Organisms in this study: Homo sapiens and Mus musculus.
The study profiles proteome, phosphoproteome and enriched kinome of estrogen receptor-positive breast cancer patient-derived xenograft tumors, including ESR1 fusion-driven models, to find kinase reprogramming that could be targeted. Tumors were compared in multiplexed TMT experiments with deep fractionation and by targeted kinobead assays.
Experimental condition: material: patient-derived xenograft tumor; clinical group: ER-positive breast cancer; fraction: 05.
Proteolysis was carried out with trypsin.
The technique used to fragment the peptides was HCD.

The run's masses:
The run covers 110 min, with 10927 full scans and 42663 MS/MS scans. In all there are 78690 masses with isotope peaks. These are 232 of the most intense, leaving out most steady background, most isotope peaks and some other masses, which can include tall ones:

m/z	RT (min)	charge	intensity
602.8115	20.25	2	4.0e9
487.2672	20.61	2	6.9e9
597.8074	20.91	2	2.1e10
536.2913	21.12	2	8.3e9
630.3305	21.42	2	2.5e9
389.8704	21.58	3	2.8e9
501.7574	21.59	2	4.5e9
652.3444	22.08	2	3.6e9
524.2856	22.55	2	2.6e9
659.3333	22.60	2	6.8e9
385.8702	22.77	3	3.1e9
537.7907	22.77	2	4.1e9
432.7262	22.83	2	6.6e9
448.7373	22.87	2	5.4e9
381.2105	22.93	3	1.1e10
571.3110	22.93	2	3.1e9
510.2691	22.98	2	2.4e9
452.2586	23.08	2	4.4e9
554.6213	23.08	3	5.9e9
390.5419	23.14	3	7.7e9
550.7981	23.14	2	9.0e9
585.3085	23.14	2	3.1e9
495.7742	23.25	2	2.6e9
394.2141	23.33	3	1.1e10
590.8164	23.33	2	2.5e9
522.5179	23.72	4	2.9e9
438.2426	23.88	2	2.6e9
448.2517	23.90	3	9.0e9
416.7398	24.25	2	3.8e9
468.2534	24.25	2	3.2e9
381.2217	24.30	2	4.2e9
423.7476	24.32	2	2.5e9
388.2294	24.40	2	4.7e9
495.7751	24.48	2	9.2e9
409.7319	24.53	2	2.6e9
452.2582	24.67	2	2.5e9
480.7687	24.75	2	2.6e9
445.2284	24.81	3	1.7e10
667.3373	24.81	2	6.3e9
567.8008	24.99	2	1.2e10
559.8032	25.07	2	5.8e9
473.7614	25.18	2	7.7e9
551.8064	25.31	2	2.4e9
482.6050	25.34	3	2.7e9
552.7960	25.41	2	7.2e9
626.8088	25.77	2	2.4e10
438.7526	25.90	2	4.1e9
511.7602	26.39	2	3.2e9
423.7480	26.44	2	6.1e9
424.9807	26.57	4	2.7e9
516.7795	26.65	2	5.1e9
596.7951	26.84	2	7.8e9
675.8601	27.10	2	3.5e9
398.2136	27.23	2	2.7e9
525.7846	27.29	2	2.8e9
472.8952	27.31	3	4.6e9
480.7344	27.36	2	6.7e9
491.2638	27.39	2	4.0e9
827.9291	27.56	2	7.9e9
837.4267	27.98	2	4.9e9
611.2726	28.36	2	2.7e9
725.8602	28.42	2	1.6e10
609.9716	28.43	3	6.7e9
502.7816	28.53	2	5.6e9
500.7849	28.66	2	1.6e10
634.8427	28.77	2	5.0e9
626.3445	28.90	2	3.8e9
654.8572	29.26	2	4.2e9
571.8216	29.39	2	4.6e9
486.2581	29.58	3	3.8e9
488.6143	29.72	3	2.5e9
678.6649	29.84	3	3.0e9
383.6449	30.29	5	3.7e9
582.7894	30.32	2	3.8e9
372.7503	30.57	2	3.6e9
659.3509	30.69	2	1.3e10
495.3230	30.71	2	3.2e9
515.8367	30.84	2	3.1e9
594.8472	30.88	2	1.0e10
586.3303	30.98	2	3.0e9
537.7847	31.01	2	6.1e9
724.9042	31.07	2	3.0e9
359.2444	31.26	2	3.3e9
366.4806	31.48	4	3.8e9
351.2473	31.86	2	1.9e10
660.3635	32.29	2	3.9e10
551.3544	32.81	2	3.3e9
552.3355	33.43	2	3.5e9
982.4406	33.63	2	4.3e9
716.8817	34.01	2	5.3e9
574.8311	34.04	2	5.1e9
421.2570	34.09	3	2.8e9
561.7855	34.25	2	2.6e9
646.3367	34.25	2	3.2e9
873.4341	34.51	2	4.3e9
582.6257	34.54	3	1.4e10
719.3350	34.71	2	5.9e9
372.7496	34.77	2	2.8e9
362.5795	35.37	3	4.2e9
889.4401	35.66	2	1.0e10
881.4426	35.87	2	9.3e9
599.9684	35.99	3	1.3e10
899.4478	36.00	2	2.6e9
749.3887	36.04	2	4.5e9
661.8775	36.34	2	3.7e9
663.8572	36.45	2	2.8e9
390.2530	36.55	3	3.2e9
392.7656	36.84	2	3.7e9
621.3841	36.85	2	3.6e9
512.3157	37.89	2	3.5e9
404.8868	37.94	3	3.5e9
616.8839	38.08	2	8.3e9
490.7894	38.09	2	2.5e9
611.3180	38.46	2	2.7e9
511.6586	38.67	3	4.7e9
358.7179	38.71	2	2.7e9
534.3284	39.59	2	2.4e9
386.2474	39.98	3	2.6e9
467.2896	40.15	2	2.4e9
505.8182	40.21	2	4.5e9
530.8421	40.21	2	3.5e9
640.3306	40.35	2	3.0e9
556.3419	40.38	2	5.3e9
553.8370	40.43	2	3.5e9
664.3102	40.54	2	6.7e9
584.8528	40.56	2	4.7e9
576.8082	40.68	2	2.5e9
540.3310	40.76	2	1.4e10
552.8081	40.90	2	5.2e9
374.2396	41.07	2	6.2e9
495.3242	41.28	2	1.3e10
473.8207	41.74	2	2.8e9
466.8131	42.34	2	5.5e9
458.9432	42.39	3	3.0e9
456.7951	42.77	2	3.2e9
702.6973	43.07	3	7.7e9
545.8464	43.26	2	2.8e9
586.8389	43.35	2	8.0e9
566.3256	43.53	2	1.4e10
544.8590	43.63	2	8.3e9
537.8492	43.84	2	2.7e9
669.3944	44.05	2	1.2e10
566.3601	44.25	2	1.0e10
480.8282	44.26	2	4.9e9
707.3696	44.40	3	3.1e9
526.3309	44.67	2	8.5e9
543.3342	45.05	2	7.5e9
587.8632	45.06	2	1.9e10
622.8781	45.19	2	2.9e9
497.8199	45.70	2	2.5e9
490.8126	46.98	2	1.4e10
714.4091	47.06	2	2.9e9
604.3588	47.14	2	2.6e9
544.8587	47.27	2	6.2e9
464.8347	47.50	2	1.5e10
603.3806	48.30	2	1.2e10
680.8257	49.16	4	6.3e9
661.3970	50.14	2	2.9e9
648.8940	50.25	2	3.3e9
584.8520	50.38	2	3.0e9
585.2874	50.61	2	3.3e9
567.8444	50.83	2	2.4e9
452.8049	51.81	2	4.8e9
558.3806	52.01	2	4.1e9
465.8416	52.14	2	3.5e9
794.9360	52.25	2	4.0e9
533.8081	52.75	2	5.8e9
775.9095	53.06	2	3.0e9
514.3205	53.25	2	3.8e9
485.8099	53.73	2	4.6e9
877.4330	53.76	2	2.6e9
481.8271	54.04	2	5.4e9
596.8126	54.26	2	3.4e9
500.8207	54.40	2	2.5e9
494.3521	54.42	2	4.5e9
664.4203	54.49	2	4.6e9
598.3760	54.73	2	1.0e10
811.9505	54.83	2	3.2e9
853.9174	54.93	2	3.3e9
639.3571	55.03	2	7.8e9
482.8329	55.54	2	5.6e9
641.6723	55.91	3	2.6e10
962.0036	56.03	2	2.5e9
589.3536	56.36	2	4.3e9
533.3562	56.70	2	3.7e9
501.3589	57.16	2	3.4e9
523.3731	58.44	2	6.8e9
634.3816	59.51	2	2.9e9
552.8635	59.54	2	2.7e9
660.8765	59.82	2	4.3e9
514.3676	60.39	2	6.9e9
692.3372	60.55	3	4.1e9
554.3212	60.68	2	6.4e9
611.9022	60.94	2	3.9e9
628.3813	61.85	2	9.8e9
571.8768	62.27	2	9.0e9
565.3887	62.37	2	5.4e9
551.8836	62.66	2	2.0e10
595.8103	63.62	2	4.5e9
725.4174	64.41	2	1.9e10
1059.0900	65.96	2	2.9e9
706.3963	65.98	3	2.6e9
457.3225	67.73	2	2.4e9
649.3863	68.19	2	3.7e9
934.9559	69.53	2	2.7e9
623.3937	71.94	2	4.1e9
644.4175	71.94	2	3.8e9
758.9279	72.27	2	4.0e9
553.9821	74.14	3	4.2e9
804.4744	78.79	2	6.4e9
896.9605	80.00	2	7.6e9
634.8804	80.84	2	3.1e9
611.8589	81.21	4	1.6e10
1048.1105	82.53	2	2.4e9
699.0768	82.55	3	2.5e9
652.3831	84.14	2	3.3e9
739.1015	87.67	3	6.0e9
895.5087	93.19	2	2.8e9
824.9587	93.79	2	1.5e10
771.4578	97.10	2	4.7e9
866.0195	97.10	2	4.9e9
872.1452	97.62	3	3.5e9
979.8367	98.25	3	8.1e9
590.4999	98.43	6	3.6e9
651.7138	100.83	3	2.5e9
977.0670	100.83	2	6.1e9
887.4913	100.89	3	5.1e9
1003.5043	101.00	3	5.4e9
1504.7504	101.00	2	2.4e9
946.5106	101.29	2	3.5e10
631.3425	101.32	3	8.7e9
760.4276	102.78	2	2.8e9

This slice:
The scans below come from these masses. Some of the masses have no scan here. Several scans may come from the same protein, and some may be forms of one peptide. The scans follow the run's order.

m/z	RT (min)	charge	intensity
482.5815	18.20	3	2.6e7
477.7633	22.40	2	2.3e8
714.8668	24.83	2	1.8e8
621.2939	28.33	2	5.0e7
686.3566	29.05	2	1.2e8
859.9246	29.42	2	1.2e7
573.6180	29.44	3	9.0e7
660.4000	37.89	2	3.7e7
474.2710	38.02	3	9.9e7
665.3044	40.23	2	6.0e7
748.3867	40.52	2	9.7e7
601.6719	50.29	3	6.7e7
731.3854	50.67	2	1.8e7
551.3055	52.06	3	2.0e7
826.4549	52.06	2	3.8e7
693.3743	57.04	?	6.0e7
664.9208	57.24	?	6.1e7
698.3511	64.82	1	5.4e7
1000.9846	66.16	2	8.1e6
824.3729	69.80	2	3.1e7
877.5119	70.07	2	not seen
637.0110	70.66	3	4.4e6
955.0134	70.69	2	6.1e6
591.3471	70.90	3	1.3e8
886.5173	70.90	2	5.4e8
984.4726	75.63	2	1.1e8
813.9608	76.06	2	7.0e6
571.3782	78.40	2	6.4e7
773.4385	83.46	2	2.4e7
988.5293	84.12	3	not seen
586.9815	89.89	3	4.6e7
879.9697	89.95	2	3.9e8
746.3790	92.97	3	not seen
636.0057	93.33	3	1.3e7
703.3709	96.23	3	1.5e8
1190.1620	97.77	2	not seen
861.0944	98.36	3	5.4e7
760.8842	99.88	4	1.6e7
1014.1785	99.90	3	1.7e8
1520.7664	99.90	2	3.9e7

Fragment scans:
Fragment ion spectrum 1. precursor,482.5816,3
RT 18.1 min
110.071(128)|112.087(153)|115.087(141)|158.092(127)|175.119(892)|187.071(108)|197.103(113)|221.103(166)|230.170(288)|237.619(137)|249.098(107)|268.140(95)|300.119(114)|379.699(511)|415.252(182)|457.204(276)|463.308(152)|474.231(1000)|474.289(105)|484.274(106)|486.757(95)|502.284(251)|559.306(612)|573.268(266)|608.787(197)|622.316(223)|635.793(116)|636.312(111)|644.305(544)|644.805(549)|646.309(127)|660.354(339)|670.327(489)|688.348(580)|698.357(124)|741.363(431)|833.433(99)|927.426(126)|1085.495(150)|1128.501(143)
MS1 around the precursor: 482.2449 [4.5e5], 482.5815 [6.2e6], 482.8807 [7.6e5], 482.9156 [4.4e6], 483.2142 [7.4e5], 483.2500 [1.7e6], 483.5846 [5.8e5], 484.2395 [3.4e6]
Best match: [+229.1629]-AGGSGEAGRP[+15.9949]GER
ID confidence: favoured
Ions assigned: imm R-NH3 = 112.087, y1-NH3 = 158.092, y1 = 175.119, internal-GE = 187.071, intact tag = 230.170, y4²⁺ = 237.619, internal-P[+15.9949]GE = 300.119, y7²⁺ = 379.699, b3 = 415.252, y4-NH3 = 457.204, y4 = 474.231, a4 = 474.289, b4-H2O = 484.274, b9²⁺ = 486.757, b4 = 502.284, b5 = 559.306, y12²⁺ = 573.268, b12²⁺ = 636.312, a6 = 660.354, b6 = 688.348, y9-NH3 = 927.426, y12-NH3 = 1128.501

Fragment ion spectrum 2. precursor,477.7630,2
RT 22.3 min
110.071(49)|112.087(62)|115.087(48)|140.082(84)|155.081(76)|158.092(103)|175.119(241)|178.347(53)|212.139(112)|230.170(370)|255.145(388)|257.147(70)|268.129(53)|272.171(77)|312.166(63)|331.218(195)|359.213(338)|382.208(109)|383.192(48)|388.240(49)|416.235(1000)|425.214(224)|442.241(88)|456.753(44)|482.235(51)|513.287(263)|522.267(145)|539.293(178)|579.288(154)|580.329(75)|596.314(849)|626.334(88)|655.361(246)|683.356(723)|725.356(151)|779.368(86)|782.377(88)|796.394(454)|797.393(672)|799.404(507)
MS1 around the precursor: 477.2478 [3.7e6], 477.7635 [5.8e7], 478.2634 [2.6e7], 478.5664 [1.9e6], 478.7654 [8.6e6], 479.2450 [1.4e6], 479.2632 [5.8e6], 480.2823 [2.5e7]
Best match: [+229.1629]-EGPP[+15.9949]GPR
ID confidence: probable
Ions assigned: imm R-NH3 = 112.087, internal-GP = 155.081, y1-NH3 = 158.092, y1 = 175.119, intact tag = 230.170, y2-NH3 = 255.145, internal-GPP[+15.9949] = 268.129, y2 = 272.171, y3-NH3 = 312.166, a1 = 331.218, b1 = 359.213, a2 = 388.240, b2 = 416.235, y4-NH3 = 425.214, y4 = 442.241, b3 = 513.287, y5-NH3 = 522.267, y5 = 539.293, y6-NH3 = 579.288, y6 = 596.314, b4 = 626.334, a5 = 655.361, b5 = 683.356

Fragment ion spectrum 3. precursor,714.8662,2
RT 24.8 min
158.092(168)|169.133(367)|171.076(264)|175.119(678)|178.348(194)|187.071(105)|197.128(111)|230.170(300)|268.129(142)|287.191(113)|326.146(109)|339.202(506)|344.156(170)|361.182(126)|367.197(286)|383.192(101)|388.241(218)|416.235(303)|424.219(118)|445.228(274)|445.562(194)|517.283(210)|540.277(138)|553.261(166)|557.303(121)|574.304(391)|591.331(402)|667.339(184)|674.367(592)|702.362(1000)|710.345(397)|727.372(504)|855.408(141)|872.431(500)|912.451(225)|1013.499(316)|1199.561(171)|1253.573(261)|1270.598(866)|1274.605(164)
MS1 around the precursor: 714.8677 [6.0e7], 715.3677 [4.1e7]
Best match: [+229.1629]-GETGQP[+15.9949]GPVGER
ID confidence: favoured
Ions assigned: y1-NH3 = 158.092, internal-PV-CO = 169.133, internal-P[+15.9949]G = 171.076, y1 = 175.119, internal-GE = 187.071, internal-PV = 197.128, intact tag = 230.170, internal-P[+15.9949]GP = 268.129, b1 = 287.191, y3-NH3 = 344.156, y3 = 361.182, internal-P[+15.9949]GPV = 367.197, internal-PVGE = 383.192, a2 = 388.241, b2 = 416.235, internal-P[+15.9949]GPVG = 424.219, b3 = 517.283, y5-NH3 = 540.277, internal-P[+15.9949]GPVGE = 553.261, y5 = 557.303, b4 = 574.304, a5 = 674.367, b5 = 702.362, y7-NH3 = 710.345, y7 = 727.372, b7-NH3 = 855.408, b7 = 872.431, y9 = 912.451, y10 = 1013.499

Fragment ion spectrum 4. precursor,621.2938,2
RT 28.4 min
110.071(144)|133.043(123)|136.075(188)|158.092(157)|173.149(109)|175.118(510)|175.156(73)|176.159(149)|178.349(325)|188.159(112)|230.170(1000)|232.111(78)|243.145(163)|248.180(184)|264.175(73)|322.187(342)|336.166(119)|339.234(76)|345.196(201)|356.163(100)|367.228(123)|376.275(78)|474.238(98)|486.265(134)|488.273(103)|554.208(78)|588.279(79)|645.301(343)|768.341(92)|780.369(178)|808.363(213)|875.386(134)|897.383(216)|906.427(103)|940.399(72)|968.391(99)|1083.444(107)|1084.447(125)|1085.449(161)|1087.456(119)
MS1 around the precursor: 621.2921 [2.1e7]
Best match: [+229.1629]-DENGYC[+57.0215]VR
ID confidence: secure
Ions assigned: imm C(cam) = 133.043, imm Y = 136.075, y1-NH3 = 158.092, y1 = 175.118, intact tag = 230.170, b1 = 345.196, b2 = 474.238, b3 = 588.279, b4 = 645.301, y6 = 768.341, a5 = 780.369, b5 = 808.363, y7 = 897.383, a6 = 940.399, b6 = 968.391

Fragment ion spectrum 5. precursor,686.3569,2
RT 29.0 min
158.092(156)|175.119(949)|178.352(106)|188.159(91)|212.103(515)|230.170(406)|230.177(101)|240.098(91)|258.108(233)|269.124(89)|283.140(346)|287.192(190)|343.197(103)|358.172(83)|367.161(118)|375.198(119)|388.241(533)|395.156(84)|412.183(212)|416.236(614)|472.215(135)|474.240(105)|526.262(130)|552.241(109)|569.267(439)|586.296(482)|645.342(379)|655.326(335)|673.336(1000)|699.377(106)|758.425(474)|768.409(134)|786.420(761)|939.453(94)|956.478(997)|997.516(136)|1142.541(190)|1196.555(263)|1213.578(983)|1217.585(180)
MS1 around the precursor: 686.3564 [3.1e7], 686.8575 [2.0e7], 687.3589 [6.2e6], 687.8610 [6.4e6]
Best match: unidentified

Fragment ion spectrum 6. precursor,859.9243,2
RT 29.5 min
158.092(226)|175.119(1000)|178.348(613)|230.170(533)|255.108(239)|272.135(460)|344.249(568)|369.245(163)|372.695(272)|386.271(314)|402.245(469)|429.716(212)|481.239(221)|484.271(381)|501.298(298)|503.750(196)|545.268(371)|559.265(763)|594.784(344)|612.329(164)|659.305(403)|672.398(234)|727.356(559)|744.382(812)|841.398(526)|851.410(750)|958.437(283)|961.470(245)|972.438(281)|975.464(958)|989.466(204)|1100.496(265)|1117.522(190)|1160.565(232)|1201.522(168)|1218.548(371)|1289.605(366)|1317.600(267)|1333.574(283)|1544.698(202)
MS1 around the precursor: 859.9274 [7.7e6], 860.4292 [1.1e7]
Best match: [+229.1629]-RDQDNMQAELNR
ID confidence: secure
Ions assigned: y1-NH3 = 158.092, y1 = 175.119, intact tag = 230.170, y2-NH3 = 272.135, b1 = 386.271, y3 = 402.245, b2-NH3 = 484.271, b2 = 501.298, b7²⁺ = 559.265, b8²⁺ = 594.784, b3-NH3 = 612.329, b9²⁺ = 659.305, b4-NH3 = 727.356, b4 = 744.382, b5-NH3 = 841.398, precursor-NH3²⁺ = 851.410, y8-NH3 = 958.437, a6 = 961.470, b6-NH3 = 972.438, y8 = 975.464, b6 = 989.466, b7-NH3 = 1100.496, b7 = 1117.522, y10-NH3 = 1201.522, y10 = 1218.548, a9 = 1289.605, b9 = 1317.600, y11 = 1333.574

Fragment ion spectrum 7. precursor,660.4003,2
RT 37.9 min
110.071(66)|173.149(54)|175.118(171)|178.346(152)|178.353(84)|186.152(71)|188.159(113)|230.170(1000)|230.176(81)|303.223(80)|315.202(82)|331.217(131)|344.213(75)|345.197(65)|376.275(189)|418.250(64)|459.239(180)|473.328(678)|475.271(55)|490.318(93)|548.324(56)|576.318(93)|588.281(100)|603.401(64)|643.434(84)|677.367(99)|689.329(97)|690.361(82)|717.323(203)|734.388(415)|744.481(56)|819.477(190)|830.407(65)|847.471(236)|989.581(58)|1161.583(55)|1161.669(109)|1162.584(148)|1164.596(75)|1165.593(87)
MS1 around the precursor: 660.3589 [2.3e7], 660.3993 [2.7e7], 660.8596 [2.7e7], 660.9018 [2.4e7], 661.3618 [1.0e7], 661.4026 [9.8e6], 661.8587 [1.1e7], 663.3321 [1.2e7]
Best match: [+229.1629]-TSGTTGLPK[+229.1629]
ID confidence: probable
Also possible: [+229.1629]-TSGTTGIPK[+229.1629] [outside chance]
The I/L forms fit the peaks equally well.
Ions assigned for the leading candidate: intact tag = 230.170, a1 = 303.223, b1 = 331.217, y1 = 376.275, b2 = 418.250, y2 = 473.328, b3 = 475.271, a4 = 548.324, b4 = 576.318, y4 = 643.434, b5 = 677.367, b6 = 734.388, y5 = 744.481, a7 = 819.477, b7 = 847.471, y8 = 989.581

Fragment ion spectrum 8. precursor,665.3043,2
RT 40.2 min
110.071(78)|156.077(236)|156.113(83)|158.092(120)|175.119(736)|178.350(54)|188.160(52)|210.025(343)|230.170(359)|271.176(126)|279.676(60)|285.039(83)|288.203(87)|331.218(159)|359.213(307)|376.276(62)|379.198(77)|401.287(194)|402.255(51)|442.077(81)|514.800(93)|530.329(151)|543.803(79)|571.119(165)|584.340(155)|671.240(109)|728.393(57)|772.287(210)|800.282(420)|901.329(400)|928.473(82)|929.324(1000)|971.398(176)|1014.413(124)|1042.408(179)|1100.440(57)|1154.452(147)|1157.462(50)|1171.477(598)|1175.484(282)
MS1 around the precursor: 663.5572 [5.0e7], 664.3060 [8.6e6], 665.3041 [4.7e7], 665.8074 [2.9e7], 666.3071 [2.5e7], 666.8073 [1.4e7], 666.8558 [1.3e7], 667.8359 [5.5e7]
Best match: [+229.1629]-NS[+79.9663]C[+57.0215]EEILR
ID confidence: secure
Ions assigned: y1-NH3 = 158.092, y1 = 175.119, intact tag = 230.170, y2-NH3 = 271.176, y2 = 288.203, y3 = 401.287, y4 = 530.329, b3 = 671.240, a4 = 772.287, b4 = 800.282, a5 = 901.329, b5 = 929.324, a6 = 1014.413, b6 = 1042.408

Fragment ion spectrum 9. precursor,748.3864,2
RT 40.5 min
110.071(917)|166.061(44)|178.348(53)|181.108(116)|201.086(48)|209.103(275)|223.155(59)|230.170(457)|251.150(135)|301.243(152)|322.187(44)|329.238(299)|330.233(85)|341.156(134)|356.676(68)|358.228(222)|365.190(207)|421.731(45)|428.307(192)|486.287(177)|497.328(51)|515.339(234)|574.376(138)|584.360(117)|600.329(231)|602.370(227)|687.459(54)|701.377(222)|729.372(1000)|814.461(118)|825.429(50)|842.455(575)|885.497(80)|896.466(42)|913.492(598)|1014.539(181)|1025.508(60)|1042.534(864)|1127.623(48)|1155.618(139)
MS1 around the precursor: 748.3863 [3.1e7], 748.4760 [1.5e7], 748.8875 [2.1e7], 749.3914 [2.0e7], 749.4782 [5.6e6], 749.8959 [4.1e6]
Best match: [+229.1629]-QQNELAELHAN
ID confidence: secure
Ions assigned: imm H = 110.071, internal-HA-CO = 181.108, internal-AE = 201.086, internal-HA = 209.103, internal-LH-CO = 223.155, intact tag = 230.170, internal-LH = 251.150, internal-LHA = 322.187, a1 = 330.233, y3 = 341.156, b1 = 358.228, b2 = 486.287, b3 = 600.329, a4 = 701.377, b4 = 729.372, a5 = 814.461, b5-NH3 = 825.429, b5 = 842.455, a6 = 885.497, b6-NH3 = 896.466, b6 = 913.492, a7 = 1014.539, b7-NH3 = 1025.508, b7 = 1042.534, a8 = 1127.623, b8 = 1155.618

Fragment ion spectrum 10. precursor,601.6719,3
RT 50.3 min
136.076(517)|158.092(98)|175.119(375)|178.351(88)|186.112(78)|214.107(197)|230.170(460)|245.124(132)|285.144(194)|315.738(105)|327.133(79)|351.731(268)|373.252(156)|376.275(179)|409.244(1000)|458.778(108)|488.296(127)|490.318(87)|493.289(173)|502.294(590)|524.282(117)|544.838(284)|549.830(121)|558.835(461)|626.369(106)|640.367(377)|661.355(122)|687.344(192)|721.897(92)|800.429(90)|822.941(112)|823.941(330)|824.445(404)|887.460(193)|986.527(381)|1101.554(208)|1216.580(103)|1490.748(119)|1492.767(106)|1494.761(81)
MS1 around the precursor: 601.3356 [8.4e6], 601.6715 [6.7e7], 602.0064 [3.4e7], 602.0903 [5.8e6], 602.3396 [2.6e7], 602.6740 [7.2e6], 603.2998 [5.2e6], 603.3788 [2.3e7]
Best match: [+229.1629]-K[+229.1629]DDVSIYYVSR
ID confidence: secure
Ions assigned: imm Y = 136.076, y1-NH3 = 158.092, y1 = 175.119, intact tag = 230.170, y2-NH3 = 245.124, internal-YY = 327.133, b2²⁺ = 351.731, b3²⁺ = 409.244, b4²⁺ = 458.778, b5-H2O²⁺ = 493.289, b5²⁺ = 502.294, y4 = 524.282, b6-H2O²⁺ = 549.830, b6²⁺ = 558.835, b7²⁺ = 640.367, y5 = 687.344, b8²⁺ = 721.897, y6 = 800.429, y7 = 887.460, y8 = 986.527, y9 = 1101.554, y10 = 1216.580

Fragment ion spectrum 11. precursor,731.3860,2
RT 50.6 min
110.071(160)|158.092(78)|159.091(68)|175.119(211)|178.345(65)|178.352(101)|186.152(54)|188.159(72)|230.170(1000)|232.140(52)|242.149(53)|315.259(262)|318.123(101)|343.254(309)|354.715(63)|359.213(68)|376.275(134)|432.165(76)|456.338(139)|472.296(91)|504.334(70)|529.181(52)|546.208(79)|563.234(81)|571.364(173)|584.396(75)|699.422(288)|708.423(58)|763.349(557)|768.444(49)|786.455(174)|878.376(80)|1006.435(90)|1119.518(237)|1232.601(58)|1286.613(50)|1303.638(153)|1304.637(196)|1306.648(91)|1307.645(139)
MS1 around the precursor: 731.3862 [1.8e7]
Best match: [+229.1629]-ILQDSLGGNC[+57.0215]R
ID confidence: secure
Ions assigned: y1-NH3 = 158.092, y1 = 175.119, intact tag = 230.170, internal-LQ = 242.149, a1 = 315.259, y2-NH3 = 318.123, b1 = 343.254, y3-NH3 = 432.165, b2 = 456.338, y5-NH3 = 546.208, y5 = 563.234, b3 = 584.396, b4 = 699.422, y7 = 763.349, b5-H2O = 768.444, b5 = 786.455, y8 = 878.376, y9 = 1006.435, y10 = 1119.518

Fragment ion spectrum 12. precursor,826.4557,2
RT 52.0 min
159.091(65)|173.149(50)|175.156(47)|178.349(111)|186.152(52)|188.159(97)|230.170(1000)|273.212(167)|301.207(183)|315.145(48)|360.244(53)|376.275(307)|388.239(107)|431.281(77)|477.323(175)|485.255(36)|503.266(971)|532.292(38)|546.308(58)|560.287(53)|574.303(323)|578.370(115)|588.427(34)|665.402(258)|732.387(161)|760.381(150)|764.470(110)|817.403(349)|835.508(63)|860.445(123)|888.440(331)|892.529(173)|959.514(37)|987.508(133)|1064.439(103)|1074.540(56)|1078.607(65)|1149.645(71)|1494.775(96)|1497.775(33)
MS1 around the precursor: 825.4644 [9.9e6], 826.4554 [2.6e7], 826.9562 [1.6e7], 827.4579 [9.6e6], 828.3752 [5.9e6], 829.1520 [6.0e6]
Best match: [+229.1629]-ASDAWGAVSTTK[+229.1629]
ID confidence: secure
Ions assigned: imm W = 159.091, intact tag = 230.170, a1 = 273.212, b1 = 301.207, internal-AWG = 315.145, a2 = 360.244, y1 = 376.275, b2 = 388.239, y2 = 477.323, b3-H2O = 485.255, b3 = 503.266, a4 = 546.308, b4 = 574.303, y3 = 578.370, y4 = 665.402, a5 = 732.387, b5 = 760.381, y5 = 764.470, b6 = 817.403, y6 = 835.508, a7 = 860.445, b7 = 888.440, y7 = 892.529, a8 = 959.514, b8 = 987.508, b9 = 1074.540, y8 = 1078.607, y9 = 1149.645

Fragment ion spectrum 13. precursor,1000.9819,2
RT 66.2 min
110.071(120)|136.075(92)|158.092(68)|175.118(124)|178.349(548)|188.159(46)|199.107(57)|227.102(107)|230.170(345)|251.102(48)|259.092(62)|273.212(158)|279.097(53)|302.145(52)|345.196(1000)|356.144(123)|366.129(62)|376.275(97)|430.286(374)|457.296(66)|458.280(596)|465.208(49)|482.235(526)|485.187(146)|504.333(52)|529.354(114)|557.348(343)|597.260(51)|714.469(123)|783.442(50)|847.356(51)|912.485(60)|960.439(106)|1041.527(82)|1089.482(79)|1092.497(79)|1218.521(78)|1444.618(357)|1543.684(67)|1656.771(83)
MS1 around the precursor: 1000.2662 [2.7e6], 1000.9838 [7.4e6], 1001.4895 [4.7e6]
Best match: [+229.1629]-DIVPEEELSYDYSGR
ID confidence: secure
Ions assigned: imm Y = 136.075, y1-NH3 = 158.092, y1 = 175.118, internal-PE-CO = 199.107, internal-PE = 227.102, intact tag = 230.170, internal-SY = 251.102, internal-EE = 259.092, internal-YD = 279.097, y3-NH3 = 302.145, b1 = 345.196, internal-PEE = 356.144, internal-SYD = 366.129, a2 = 430.286, b2 = 458.280, y4-NH3 = 465.208, y4 = 482.235, internal-PEEE = 485.187, a3 = 529.354, b3 = 557.348, y5 = 597.260, b5 = 783.442, y7 = 847.356, b6 = 912.485, y8 = 960.439, b7 = 1041.527, y9 = 1089.482, y10 = 1218.521, y12 = 1444.618, y13 = 1543.684, y14 = 1656.771

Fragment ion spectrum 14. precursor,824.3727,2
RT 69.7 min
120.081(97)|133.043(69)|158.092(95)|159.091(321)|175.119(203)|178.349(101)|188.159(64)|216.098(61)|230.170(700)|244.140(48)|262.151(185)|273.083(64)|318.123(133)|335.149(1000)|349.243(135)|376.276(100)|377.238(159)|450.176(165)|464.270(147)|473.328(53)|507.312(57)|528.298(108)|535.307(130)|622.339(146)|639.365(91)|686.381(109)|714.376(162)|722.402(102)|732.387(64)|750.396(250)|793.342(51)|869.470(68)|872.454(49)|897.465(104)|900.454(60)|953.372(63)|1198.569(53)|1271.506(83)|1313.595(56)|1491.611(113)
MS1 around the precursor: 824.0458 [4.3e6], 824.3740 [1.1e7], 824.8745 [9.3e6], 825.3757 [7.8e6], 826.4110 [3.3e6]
Best match: [+229.1629]-FSASQFWDDC[+57.0215]R
ID confidence: secure
Ions assigned: imm F = 120.081, imm C(cam) = 133.043, y1-NH3 = 158.092, imm W = 159.091, y1 = 175.119, internal-SQ = 216.098, intact tag = 230.170, y2-NH3 = 318.123, y2 = 335.149, a1 = 349.243, b1 = 377.238, y3 = 450.176, b2 = 464.270, a3 = 507.312, b3 = 535.307, b4 = 622.339, a5 = 722.402, b5-H2O = 732.387, b5 = 750.396, a6 = 869.470, b6 = 897.465, b8 = 1198.569, y10 = 1271.506, b9 = 1313.595

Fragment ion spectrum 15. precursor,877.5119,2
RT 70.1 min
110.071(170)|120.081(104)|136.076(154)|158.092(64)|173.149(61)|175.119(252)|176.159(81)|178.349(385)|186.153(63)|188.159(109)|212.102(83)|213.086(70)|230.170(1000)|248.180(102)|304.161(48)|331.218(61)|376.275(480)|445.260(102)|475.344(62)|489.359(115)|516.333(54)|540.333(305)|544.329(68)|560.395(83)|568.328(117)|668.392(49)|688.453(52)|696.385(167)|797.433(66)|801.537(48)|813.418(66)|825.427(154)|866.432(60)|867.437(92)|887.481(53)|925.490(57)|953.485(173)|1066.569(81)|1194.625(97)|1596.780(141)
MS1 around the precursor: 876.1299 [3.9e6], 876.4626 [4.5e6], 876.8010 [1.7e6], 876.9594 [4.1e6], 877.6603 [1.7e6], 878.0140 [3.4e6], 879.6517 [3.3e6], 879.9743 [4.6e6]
Best match: [+229.1629]-D[-18.0106]QLQEQLQALK[+229.1629]
ID confidence: probable
Ions assigned: intact tag = 230.170, y1 = 376.275, y2 = 489.359, a3 = 540.333, y3 = 560.395, b3 = 568.328, a4 = 668.392, y4 = 688.453, b4 = 696.385, a5 = 797.433, y5 = 801.537, b5 = 825.427, a6 = 925.490, b6 = 953.485, b7 = 1066.569, b8 = 1194.625

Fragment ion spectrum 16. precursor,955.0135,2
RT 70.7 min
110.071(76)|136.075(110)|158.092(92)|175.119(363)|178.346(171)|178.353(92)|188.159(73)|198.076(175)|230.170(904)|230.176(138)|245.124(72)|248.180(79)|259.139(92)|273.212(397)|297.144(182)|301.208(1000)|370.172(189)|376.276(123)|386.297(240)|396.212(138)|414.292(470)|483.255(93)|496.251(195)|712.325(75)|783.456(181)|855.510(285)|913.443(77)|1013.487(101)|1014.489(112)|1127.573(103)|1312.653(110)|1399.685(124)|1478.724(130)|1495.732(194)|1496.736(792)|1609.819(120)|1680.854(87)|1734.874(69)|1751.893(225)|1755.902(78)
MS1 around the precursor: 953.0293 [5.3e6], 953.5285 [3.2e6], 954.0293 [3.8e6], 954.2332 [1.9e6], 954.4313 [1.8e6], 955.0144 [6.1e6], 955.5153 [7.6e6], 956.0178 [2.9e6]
Best match: [+229.1629]-ALPSGQLTSLSEYASR
ID confidence: probable
Ions assigned: imm Y = 136.075, y1-NH3 = 158.092, y1 = 175.119, intact tag = 230.170, y2-NH3 = 245.124, a1 = 273.212, b1 = 301.208, internal-PSGQ = 370.172, a2 = 386.297, b2 = 414.292, internal-PSGQL = 483.255, y4 = 496.251, y6 = 712.325, b6 = 783.456, y9 = 1013.487, y9 13C = 1014.489, y14 = 1495.732

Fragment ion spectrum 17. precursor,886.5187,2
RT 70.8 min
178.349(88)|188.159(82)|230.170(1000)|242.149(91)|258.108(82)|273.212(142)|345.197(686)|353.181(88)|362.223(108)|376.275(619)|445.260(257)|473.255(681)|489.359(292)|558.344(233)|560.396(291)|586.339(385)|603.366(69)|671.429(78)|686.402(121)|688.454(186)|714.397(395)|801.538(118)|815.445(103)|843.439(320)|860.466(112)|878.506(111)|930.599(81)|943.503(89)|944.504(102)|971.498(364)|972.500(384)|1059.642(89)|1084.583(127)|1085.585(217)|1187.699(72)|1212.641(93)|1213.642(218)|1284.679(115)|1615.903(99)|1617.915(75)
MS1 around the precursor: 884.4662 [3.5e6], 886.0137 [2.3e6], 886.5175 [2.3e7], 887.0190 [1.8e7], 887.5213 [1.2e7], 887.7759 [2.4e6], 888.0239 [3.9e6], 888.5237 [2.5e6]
Compared with scan 15, this peptide measures about 18.01 Da heavier. Shared peaks include that scan's y1, y2, y3, y4 and y5. Shifted by that mass: that scan's b3 to 586.339, b4 to 714.397, b5 to 843.439, b6 to 971.498, b7 to 1084.583.
Best match: [+229.1629]-DQLQEQLQALK[+229.1629]
ID confidence: secure
Ions assigned: intact tag = 230.170, internal-QL = 242.149, internal-QE = 258.108, b1 = 345.197, y1 = 376.275, a2 = 445.260, b2 = 473.255, y2 = 489.359, a3 = 558.344, y3 = 560.396, b3 = 586.339, y4-NH3 = 671.429, a4 = 686.402, y4 = 688.454, b4 = 714.397, y5 = 801.538, a5 = 815.445, b5 = 843.439, a6 = 943.503, a6 13C = 944.504, b6 = 971.498, b6 13C = 972.500, b7 = 1084.583, b8 = 1212.641

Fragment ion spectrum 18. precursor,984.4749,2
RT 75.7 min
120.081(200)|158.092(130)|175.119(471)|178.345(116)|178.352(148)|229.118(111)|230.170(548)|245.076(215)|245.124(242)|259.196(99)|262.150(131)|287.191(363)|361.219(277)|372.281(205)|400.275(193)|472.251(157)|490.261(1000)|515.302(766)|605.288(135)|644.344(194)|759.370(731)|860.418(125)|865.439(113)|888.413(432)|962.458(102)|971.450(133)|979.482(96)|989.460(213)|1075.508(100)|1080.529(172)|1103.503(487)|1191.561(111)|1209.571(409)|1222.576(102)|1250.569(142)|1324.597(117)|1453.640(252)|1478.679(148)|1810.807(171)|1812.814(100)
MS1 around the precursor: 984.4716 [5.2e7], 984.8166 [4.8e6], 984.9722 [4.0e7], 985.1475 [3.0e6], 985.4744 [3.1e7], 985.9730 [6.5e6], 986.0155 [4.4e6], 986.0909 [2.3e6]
Best match: [+229.1629]-GLDEDETNFLDEVSR
ID confidence: secure
Ions assigned: imm F = 120.081, y1-NH3 = 158.092, y1 = 175.119, internal-LD = 229.118, intact tag = 230.170, internal-DE = 245.076, y2-NH3 = 245.124, a1 = 259.196, y2 = 262.150, b1 = 287.191, y3 = 361.219, a2 = 372.281, b2 = 400.275, y4-H2O = 472.251, y4 = 490.261, b3 = 515.302, y5 = 605.288, b4 = 644.344, b5 = 759.370, a6 = 860.418, y7 = 865.439, b6 = 888.413, y8-NH3 = 962.458, b7-H2O = 971.450, y8 = 979.482, b7 = 989.460, a8 = 1075.508, y9 = 1080.529, b8 = 1103.503, y10-H2O = 1191.561, y10 = 1209.571, a9 = 1222.576, b9 = 1250.569, y11 = 1324.597, y12 = 1453.640, b11 = 1478.679

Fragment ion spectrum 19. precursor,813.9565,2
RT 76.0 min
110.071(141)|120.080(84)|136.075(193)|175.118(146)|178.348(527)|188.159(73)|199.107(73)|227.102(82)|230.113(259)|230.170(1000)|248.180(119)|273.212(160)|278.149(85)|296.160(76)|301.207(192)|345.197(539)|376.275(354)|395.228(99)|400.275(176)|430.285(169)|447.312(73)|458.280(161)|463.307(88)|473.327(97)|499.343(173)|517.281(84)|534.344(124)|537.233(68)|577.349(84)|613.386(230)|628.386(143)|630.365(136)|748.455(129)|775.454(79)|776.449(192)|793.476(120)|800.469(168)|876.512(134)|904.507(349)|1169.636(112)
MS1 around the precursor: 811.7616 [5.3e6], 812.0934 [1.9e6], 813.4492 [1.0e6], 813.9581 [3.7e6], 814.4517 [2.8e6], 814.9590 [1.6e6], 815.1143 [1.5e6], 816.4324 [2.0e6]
Best match: [+229.1629]-DIPYFEVSAK[+229.1629]
ID confidence: secure
Ions assigned: imm F = 120.080, imm Y = 136.075, intact tag = 230.170, b1 = 345.197, y1 = 376.275, a2 = 430.285, y2 = 447.312, b2 = 458.280, y3 = 534.344, internal-PYFE = 537.233, y8 = 1169.636

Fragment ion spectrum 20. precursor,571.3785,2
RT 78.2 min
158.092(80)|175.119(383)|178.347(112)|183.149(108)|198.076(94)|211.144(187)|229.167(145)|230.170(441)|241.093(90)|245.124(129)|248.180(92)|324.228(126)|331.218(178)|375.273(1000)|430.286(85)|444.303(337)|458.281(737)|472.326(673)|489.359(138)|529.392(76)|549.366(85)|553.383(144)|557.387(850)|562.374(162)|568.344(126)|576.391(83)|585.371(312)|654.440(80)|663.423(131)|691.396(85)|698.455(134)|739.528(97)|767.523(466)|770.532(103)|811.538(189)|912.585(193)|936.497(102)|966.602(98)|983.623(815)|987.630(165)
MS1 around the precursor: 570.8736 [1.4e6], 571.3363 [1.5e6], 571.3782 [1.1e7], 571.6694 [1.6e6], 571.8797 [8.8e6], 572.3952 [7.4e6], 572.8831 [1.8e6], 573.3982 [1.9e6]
Best match: [+229.1629]-TLLPLISR
ID confidence: secure
Ions assigned: y1-NH3 = 158.092, y1 = 175.119, intact tag = 230.170, y2-NH3 = 245.124, internal-LLP = 324.228, b1 = 331.218, b2 = 444.303, a3 = 529.392, b3 = 557.387, precursor-H2O²⁺ = 562.374, y5-NH3 = 568.344, y5 = 585.371, b4 = 654.440, y6 = 698.455, a5 = 739.528, b5 = 767.523, y7 = 811.538

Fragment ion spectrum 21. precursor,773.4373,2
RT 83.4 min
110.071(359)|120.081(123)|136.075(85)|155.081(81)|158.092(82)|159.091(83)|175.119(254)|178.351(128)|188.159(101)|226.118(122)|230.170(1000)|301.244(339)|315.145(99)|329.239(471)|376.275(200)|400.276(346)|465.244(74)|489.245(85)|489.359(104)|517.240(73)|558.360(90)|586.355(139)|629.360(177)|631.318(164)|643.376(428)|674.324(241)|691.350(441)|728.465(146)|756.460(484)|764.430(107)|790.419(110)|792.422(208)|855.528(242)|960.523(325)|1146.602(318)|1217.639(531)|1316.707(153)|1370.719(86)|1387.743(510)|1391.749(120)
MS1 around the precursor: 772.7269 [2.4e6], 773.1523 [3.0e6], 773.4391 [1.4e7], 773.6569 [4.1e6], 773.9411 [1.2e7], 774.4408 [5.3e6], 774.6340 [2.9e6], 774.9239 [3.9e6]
Best match: [+229.1629]-VAWGLVPGASGFR
ID confidence: secure
Ions assigned: imm F = 120.081, internal-PG = 155.081, y1-NH3 = 158.092, imm W = 159.091, y1 = 175.119, internal-PGA = 226.118, intact tag = 230.170, a1 = 301.244, internal-AWG = 315.145, b1 = 329.239, b2 = 400.276, internal-PGASGF = 517.240, a3 = 558.360, b3 = 586.355, b4 = 643.376, y7-NH3 = 674.324, y7 = 691.350, a5 = 728.465, b5 = 756.460, precursor-H2O²⁺ = 764.430, y8 = 790.419, b6 = 855.528, y10 = 960.523, y11 = 1146.602, y12 = 1217.639

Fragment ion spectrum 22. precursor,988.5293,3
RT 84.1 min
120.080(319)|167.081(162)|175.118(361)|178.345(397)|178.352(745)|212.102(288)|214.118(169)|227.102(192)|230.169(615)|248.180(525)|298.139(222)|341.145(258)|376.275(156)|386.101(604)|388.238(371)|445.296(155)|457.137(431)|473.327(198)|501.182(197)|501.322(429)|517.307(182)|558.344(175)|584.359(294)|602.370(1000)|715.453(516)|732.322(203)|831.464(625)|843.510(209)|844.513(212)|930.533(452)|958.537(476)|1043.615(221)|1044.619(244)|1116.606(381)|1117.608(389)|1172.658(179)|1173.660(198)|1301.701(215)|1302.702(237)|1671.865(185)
Best match: [+229.1629]-GTITIQDTGIGM[+15.9949]TQEELVSNLGTIAR
ID confidence: probable
Ions assigned: y1 = 175.118, intact tag = 230.169, b2 = 388.238, a3 = 473.327, b3 = 501.322, y5 = 517.307, b4-H2O = 584.359, b4 = 602.370, b5 = 715.453, y8 = 831.464, b6 = 843.510, b6 13C = 844.513, y9 = 930.533, b7 = 958.537, y10 = 1043.615, y10 13C = 1044.619, b9 = 1116.606, b9 13C = 1117.608, y11 = 1172.658, y11 13C = 1173.660, y12 = 1301.701, y12 13C = 1302.702

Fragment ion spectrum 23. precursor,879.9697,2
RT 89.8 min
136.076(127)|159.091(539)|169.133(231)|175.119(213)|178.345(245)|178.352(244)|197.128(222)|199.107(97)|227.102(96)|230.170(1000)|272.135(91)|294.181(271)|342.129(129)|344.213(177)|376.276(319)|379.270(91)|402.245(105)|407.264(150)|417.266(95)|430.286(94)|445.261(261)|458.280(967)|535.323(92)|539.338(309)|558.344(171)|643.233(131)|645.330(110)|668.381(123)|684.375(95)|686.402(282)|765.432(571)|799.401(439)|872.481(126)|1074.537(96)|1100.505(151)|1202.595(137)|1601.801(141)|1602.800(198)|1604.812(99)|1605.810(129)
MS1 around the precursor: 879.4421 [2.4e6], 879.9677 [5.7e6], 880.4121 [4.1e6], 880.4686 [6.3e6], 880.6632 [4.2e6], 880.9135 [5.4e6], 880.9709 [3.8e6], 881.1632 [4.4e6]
Best match: [+229.1629]-NTIQWLENELNR
ID confidence: secure
Ions assigned: imm W = 159.091, y1 = 175.119, intact tag = 230.170, y2-NH3 = 272.135, b1 = 344.213, y3 = 402.245, a2 = 417.266, b2 = 445.261, b3 = 558.344, y5 = 645.330, b4 = 686.402, b5 = 872.481

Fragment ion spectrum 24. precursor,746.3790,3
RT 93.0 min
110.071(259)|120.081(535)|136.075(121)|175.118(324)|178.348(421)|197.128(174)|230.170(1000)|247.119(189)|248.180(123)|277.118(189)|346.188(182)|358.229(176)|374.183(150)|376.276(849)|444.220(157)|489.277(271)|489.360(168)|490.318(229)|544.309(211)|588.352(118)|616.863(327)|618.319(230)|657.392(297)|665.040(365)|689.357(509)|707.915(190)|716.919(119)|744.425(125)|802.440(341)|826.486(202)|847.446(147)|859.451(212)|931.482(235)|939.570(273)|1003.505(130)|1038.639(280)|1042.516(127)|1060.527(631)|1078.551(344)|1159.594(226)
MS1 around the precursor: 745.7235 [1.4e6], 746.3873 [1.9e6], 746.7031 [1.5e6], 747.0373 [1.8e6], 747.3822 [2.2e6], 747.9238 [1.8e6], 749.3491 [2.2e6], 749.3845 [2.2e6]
Best match: [+229.1629]-QWLSDGSGVFEIAEASGVR
ID confidence: secure
Ions assigned: imm F = 120.081, y1 = 175.118, intact tag = 230.170, internal-FE = 277.118, b1 = 358.229, y5 = 489.277, b2 = 544.309, y6 = 618.319, b3 = 657.392, y7 = 689.357, b4 = 744.425, y8 = 802.440, b5 = 859.451, y9 = 931.482, b7 = 1003.505, b8-H2O = 1042.516, b8 = 1060.527, y10 = 1078.551, b9 = 1159.594

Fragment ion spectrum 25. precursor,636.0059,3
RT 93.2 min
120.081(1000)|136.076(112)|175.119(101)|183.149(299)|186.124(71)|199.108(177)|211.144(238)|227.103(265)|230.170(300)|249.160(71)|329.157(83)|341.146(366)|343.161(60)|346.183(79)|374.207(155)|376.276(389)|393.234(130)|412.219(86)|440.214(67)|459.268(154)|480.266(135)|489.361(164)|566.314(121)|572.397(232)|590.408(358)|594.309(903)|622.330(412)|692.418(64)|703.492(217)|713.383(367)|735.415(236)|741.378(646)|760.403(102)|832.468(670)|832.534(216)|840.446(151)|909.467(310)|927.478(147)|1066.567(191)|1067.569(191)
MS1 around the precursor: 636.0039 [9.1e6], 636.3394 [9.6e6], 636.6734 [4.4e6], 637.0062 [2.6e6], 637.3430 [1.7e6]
Best match: [+229.1629]-YSNFVSFPLYLNGR
ID confidence: secure
Ions assigned: imm F = 120.081, imm Y = 136.076, y1 = 175.119, internal-PL-CO = 183.149, internal-PL = 211.144, intact tag = 230.170, y3-NH3 = 329.157, y3 = 346.183, internal-PLY = 374.207, b1 = 393.234, y4 = 459.268, b2 = 480.266, a3 = 566.314, b3 = 594.309, y5 = 622.330, a4 = 713.383, y6 = 735.415, b4 = 741.378, y7 = 832.468, b5 = 840.446, b6-H2O = 909.467, b6 = 927.478, y9 = 1066.567, y9 13C = 1067.569

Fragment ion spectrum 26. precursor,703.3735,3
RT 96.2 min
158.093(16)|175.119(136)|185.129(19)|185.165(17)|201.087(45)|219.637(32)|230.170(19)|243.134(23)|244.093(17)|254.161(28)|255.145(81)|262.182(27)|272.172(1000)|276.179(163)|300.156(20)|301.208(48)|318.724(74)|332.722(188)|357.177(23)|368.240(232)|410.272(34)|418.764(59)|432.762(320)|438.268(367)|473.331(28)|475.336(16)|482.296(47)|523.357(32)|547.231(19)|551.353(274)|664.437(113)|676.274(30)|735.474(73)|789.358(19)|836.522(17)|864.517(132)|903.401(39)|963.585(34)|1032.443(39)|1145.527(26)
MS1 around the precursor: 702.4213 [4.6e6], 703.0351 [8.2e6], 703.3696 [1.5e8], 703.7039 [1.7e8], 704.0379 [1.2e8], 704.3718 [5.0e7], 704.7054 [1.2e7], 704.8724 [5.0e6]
Best match: [+229.1629]-AHLLAEVIENLEC[+57.0215]DPR
ID confidence: secure
Ions assigned: y1-NH3 = 158.093, y1 = 175.119, internal-LA = 185.129, internal-AE = 201.087, b2²⁺ = 219.637, intact tag = 230.170, internal-IE = 243.134, internal-EN = 244.093, y2-H2O = 254.161, y2-NH3 = 255.145, y2 = 272.172, b3²⁺ = 276.179, internal-AEV = 300.156, b1 = 301.208, b4²⁺ = 332.722, internal-IEN = 357.177, b5²⁺ = 368.240, a2 = 410.272, b6²⁺ = 432.762, b2 = 438.268, b7²⁺ = 482.296, a3 = 523.357, y4 = 547.231, b3 = 551.353, b4 = 664.437, y5 = 676.274, b5 = 735.474, y6 = 789.358, a6 = 836.522, b6 = 864.517, y7 = 903.401, b7 = 963.585, y8 = 1032.443, y9 = 1145.527

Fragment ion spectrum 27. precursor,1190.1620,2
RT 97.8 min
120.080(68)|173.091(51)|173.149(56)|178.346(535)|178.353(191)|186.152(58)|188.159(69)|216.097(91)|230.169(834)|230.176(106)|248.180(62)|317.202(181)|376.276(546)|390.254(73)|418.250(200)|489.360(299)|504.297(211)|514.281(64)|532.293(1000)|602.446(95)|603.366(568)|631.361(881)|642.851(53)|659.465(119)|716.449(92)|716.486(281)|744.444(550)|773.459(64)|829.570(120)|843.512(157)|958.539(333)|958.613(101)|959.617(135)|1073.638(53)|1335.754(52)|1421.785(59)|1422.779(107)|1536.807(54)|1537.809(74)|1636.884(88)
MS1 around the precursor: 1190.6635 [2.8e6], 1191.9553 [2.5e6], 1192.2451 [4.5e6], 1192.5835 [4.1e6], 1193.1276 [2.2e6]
Best match: [+229.1629]-STNVIVDSGGFDELGGLLK[+229.1629]
ID confidence: secure
Ions assigned: imm F = 120.080, internal-TN = 216.097, intact tag = 230.169, b1 = 317.202, y1 = 376.276, a2 = 390.254, b2 = 418.250, y2 = 489.360, a3 = 504.297, b3-H2O = 514.281, b3 = 532.293, y3 = 602.446, a4 = 603.366, b4 = 631.361, y4 = 659.465, a5 = 716.449, y5 = 716.486, b5 = 744.444, y6 = 829.570, b6 = 843.512, b7 = 958.539, y7 = 958.613, y8 = 1073.638, y12 = 1421.785, y13 = 1536.807, y13 13C = 1537.809

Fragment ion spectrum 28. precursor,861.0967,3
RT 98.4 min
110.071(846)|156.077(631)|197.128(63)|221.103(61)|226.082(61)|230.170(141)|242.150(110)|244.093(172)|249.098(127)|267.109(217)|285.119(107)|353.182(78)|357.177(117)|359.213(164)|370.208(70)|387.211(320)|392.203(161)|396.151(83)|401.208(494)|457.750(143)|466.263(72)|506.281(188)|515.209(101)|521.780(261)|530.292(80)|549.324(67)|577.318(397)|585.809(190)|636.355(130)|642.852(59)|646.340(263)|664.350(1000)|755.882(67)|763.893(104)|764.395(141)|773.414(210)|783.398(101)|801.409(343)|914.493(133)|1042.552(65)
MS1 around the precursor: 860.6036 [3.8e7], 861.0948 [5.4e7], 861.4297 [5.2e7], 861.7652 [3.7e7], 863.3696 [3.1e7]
Best match: [+229.1629]-EFASHLQQLQDALNELTEEH
ID confidence: secure
Ions assigned: imm H = 110.071, y1 = 156.077, intact tag = 230.170, internal-LQ = 242.150, internal-QD = 244.093, y2-H2O = 267.109, y2 = 285.119, internal-LQD = 357.177, b1 = 359.213, internal-LQQ = 370.208, b5-H2O²⁺ = 392.203, y3-H2O = 396.151, b5²⁺ = 401.208, b6²⁺ = 457.750, b2 = 506.281, y4 = 515.209, b7²⁺ = 521.780, a3 = 549.324, b3 = 577.318, b8²⁺ = 585.809, a4 = 636.355, b4-H2O = 646.340, b4 = 664.350, b11²⁺ = 763.893, b11²⁺ 13C = 764.395, a5 = 773.414, b5-H2O = 783.398, b5 = 801.409, b6 = 914.493, b7 = 1042.552

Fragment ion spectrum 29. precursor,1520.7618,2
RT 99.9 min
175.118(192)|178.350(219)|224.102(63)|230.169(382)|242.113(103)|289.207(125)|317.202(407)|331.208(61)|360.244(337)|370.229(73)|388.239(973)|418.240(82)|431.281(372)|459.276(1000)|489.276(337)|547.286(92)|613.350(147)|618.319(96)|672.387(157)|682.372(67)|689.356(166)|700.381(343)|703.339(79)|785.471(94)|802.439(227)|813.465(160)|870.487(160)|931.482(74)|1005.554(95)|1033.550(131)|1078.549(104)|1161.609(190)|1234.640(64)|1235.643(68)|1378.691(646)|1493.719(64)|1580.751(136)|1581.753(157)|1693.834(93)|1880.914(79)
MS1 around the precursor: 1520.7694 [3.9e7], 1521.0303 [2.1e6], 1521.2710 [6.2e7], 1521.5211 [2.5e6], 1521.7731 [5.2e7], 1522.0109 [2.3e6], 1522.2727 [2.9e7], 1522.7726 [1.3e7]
Compared with scan 24, this peptide measures about 803.39 Da heavier. Recurring here: that scan's y1, y5, y6, y7, y8, y9 and y10. Moved by the same mass: that scan's b1 to 1161.609 (b10 here).
Best match: [+229.1629]-SAAPGSLGYQWLSDGSGVFEIAEASGVR
ID confidence: secure
Ions assigned: y1 = 175.118, internal-PGS-H2O = 224.102, intact tag = 230.169, internal-PGS = 242.113, a1 = 289.207, b1 = 317.202, y3 = 331.208, a2 = 360.244, b2-H2O = 370.229, b2 = 388.239, y4 = 418.240, a3 = 431.281, b3 = 459.276, y5 = 489.276, b5 = 613.350, y6 = 618.319, a6 = 672.387, b6-H2O = 682.372, y7 = 689.356, b6 = 700.381, a7 = 785.471, y8 = 802.439, b7 = 813.465, b8 = 870.487, y9 = 931.482, a9 = 1005.554, b9 = 1033.550, y10 = 1078.549, b10 = 1161.609, y12 = 1234.640, y12 13C = 1235.643, y14 = 1378.691, y15 = 1493.719, y16 = 1580.751, y16 13C = 1581.753, y17 = 1693.834

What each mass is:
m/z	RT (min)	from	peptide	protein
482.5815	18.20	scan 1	[+229.1629]-AGGSGEAGRP[+15.9949]GER (uncertain)	Col7a1, if the peptide is right
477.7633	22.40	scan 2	[+229.1629]-EGPP[+15.9949]GPR	Col7a1 (or a close relative)
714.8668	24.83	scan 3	[+229.1629]-GETGQP[+15.9949]GPVGER (uncertain)	Col7a1, if the peptide is right
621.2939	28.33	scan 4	[+229.1629]-DENGYC[+57.0215]VR	SLC27A2
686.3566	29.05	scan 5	unknown	-
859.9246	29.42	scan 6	[+229.1629]-RDQDNMQAELNR	KIF5B
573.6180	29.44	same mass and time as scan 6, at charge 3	[+229.1629]-RDQDNMQAELNR	KIF5B
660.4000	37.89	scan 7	[+229.1629]-TSGTTGLPK[+229.1629]	SLC27A2 (or a close relative)
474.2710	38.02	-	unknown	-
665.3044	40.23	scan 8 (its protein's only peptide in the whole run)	[+229.1629]-NS[+79.9663]C[+57.0215]EEILR	ODF2L (rests on one peptide)
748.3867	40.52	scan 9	[+229.1629]-QQNELAELHAN	NUMA1
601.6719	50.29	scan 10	[+229.1629]-K[+229.1629]DDVSIYYVSR	SLC27A2
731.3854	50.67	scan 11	[+229.1629]-ILQDSLGGNC[+57.0215]R	KIF5B (or a close relative)
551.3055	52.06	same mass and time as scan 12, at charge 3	[+229.1629]-ASDAWGAVSTTK[+229.1629]	EPN2
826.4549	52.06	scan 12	[+229.1629]-ASDAWGAVSTTK[+229.1629]	EPN2
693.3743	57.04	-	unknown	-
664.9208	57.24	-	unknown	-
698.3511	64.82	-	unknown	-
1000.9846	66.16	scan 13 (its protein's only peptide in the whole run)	[+229.1629]-DIVPEEELSYDYSGR	SETMAR (rests on one peptide)
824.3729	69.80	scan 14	[+229.1629]-FSASQFWDDC[+57.0215]R	SLC27A2
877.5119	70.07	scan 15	[+229.1629]-D[-18.0106]QLQEQLQALK[+229.1629]	NUMA1
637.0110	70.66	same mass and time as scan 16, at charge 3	[+229.1629]-ALPSGQLTSLSEYASR	TRAP1
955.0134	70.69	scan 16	[+229.1629]-ALPSGQLTSLSEYASR	TRAP1
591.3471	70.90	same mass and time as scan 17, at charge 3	[+229.1629]-DQLQEQLQALK[+229.1629]	NUMA1
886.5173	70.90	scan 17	[+229.1629]-DQLQEQLQALK[+229.1629]	NUMA1
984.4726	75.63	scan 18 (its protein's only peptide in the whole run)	[+229.1629]-GLDEDETNFLDEVSR	Psme3ip1 (rests on one peptide)
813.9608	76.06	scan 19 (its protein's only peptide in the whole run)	[+229.1629]-DIPYFEVSAK[+229.1629]	RAB7B (rests on one peptide)
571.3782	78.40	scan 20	[+229.1629]-TLLPLISR	Col7a1
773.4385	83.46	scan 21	[+229.1629]-VAWGLVPGASGFR	Col7a1
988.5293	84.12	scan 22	[+229.1629]-GTITIQDTGIGM[+15.9949]TQEELVSNLGTIAR	TRAP1
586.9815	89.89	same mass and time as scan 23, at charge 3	[+229.1629]-NTIQWLENELNR	KIF5B
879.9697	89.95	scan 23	[+229.1629]-NTIQWLENELNR	KIF5B
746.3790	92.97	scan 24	[+229.1629]-QWLSDGSGVFEIAEASGVR	TRAP1
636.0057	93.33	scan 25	[+229.1629]-YSNFVSFPLYLNGR	TRAP1
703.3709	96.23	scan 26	[+229.1629]-AHLLAEVIENLEC[+57.0215]DPR	DCPS
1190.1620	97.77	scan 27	[+229.1629]-STNVIVDSGGFDELGGLLK[+229.1629]	PICALM
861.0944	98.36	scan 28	[+229.1629]-EFASHLQQLQDALNELTEEH	NUMA1
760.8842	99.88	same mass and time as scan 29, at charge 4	[+229.1629]-SAAPGSLGYQWLSDGSGVFEIAEASGVR	TRAP1
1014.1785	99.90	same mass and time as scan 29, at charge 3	[+229.1629]-SAAPGSLGYQWLSDGSGVFEIAEASGVR	TRAP1
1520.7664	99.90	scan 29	[+229.1629]-SAAPGSLGYQWLSDGSGVFEIAEASGVR	TRAP1

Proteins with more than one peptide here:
- Scans 2, 20 and 21: 3 peptides of Collagen alpha-1(VII) chain (Col7a1, Q63870, Mus musculus). These scans cover residues 207-214, 617-629 and 2517-2523 of its 2944 residues. 1 of the peptides could also come from a close relative. Scans 1 and 3 may belong here too.
- Scans 4, 7, 10 and 14: 4 peptides of Long-chain fatty acid transport protein 2 (SLC27A2, O14975). These scans cover residues 174-184, 225-233, 292-302 and 409-416 of its 620 residues. 1 of the peptides could also come from a close relative.
- Scans 6, 11 and 23: 3 peptides of Kinesin-1 heavy chain (KIF5B, P33176). These scans cover residues 285-295, 356-367 and 465-476 of its 963 residues. 1 of the peptides could also come from a close relative.
- Scans 9, 15, 17 and 28: 3 peptides of Nuclear mitotic apparatus protein 1 (NUMA1, Q14980). These scans cover residues 329-348, 698-708 and 870-880 of its 2115 residues.
- Scans 16, 22, 24, 25 and 29: 5 peptides of Heat shock protein 75 kDa, mitochondrial (TRAP1, Q12931). These scans cover residues 152-177, 221-248, 277-290 and 474-489 of its 704 residues.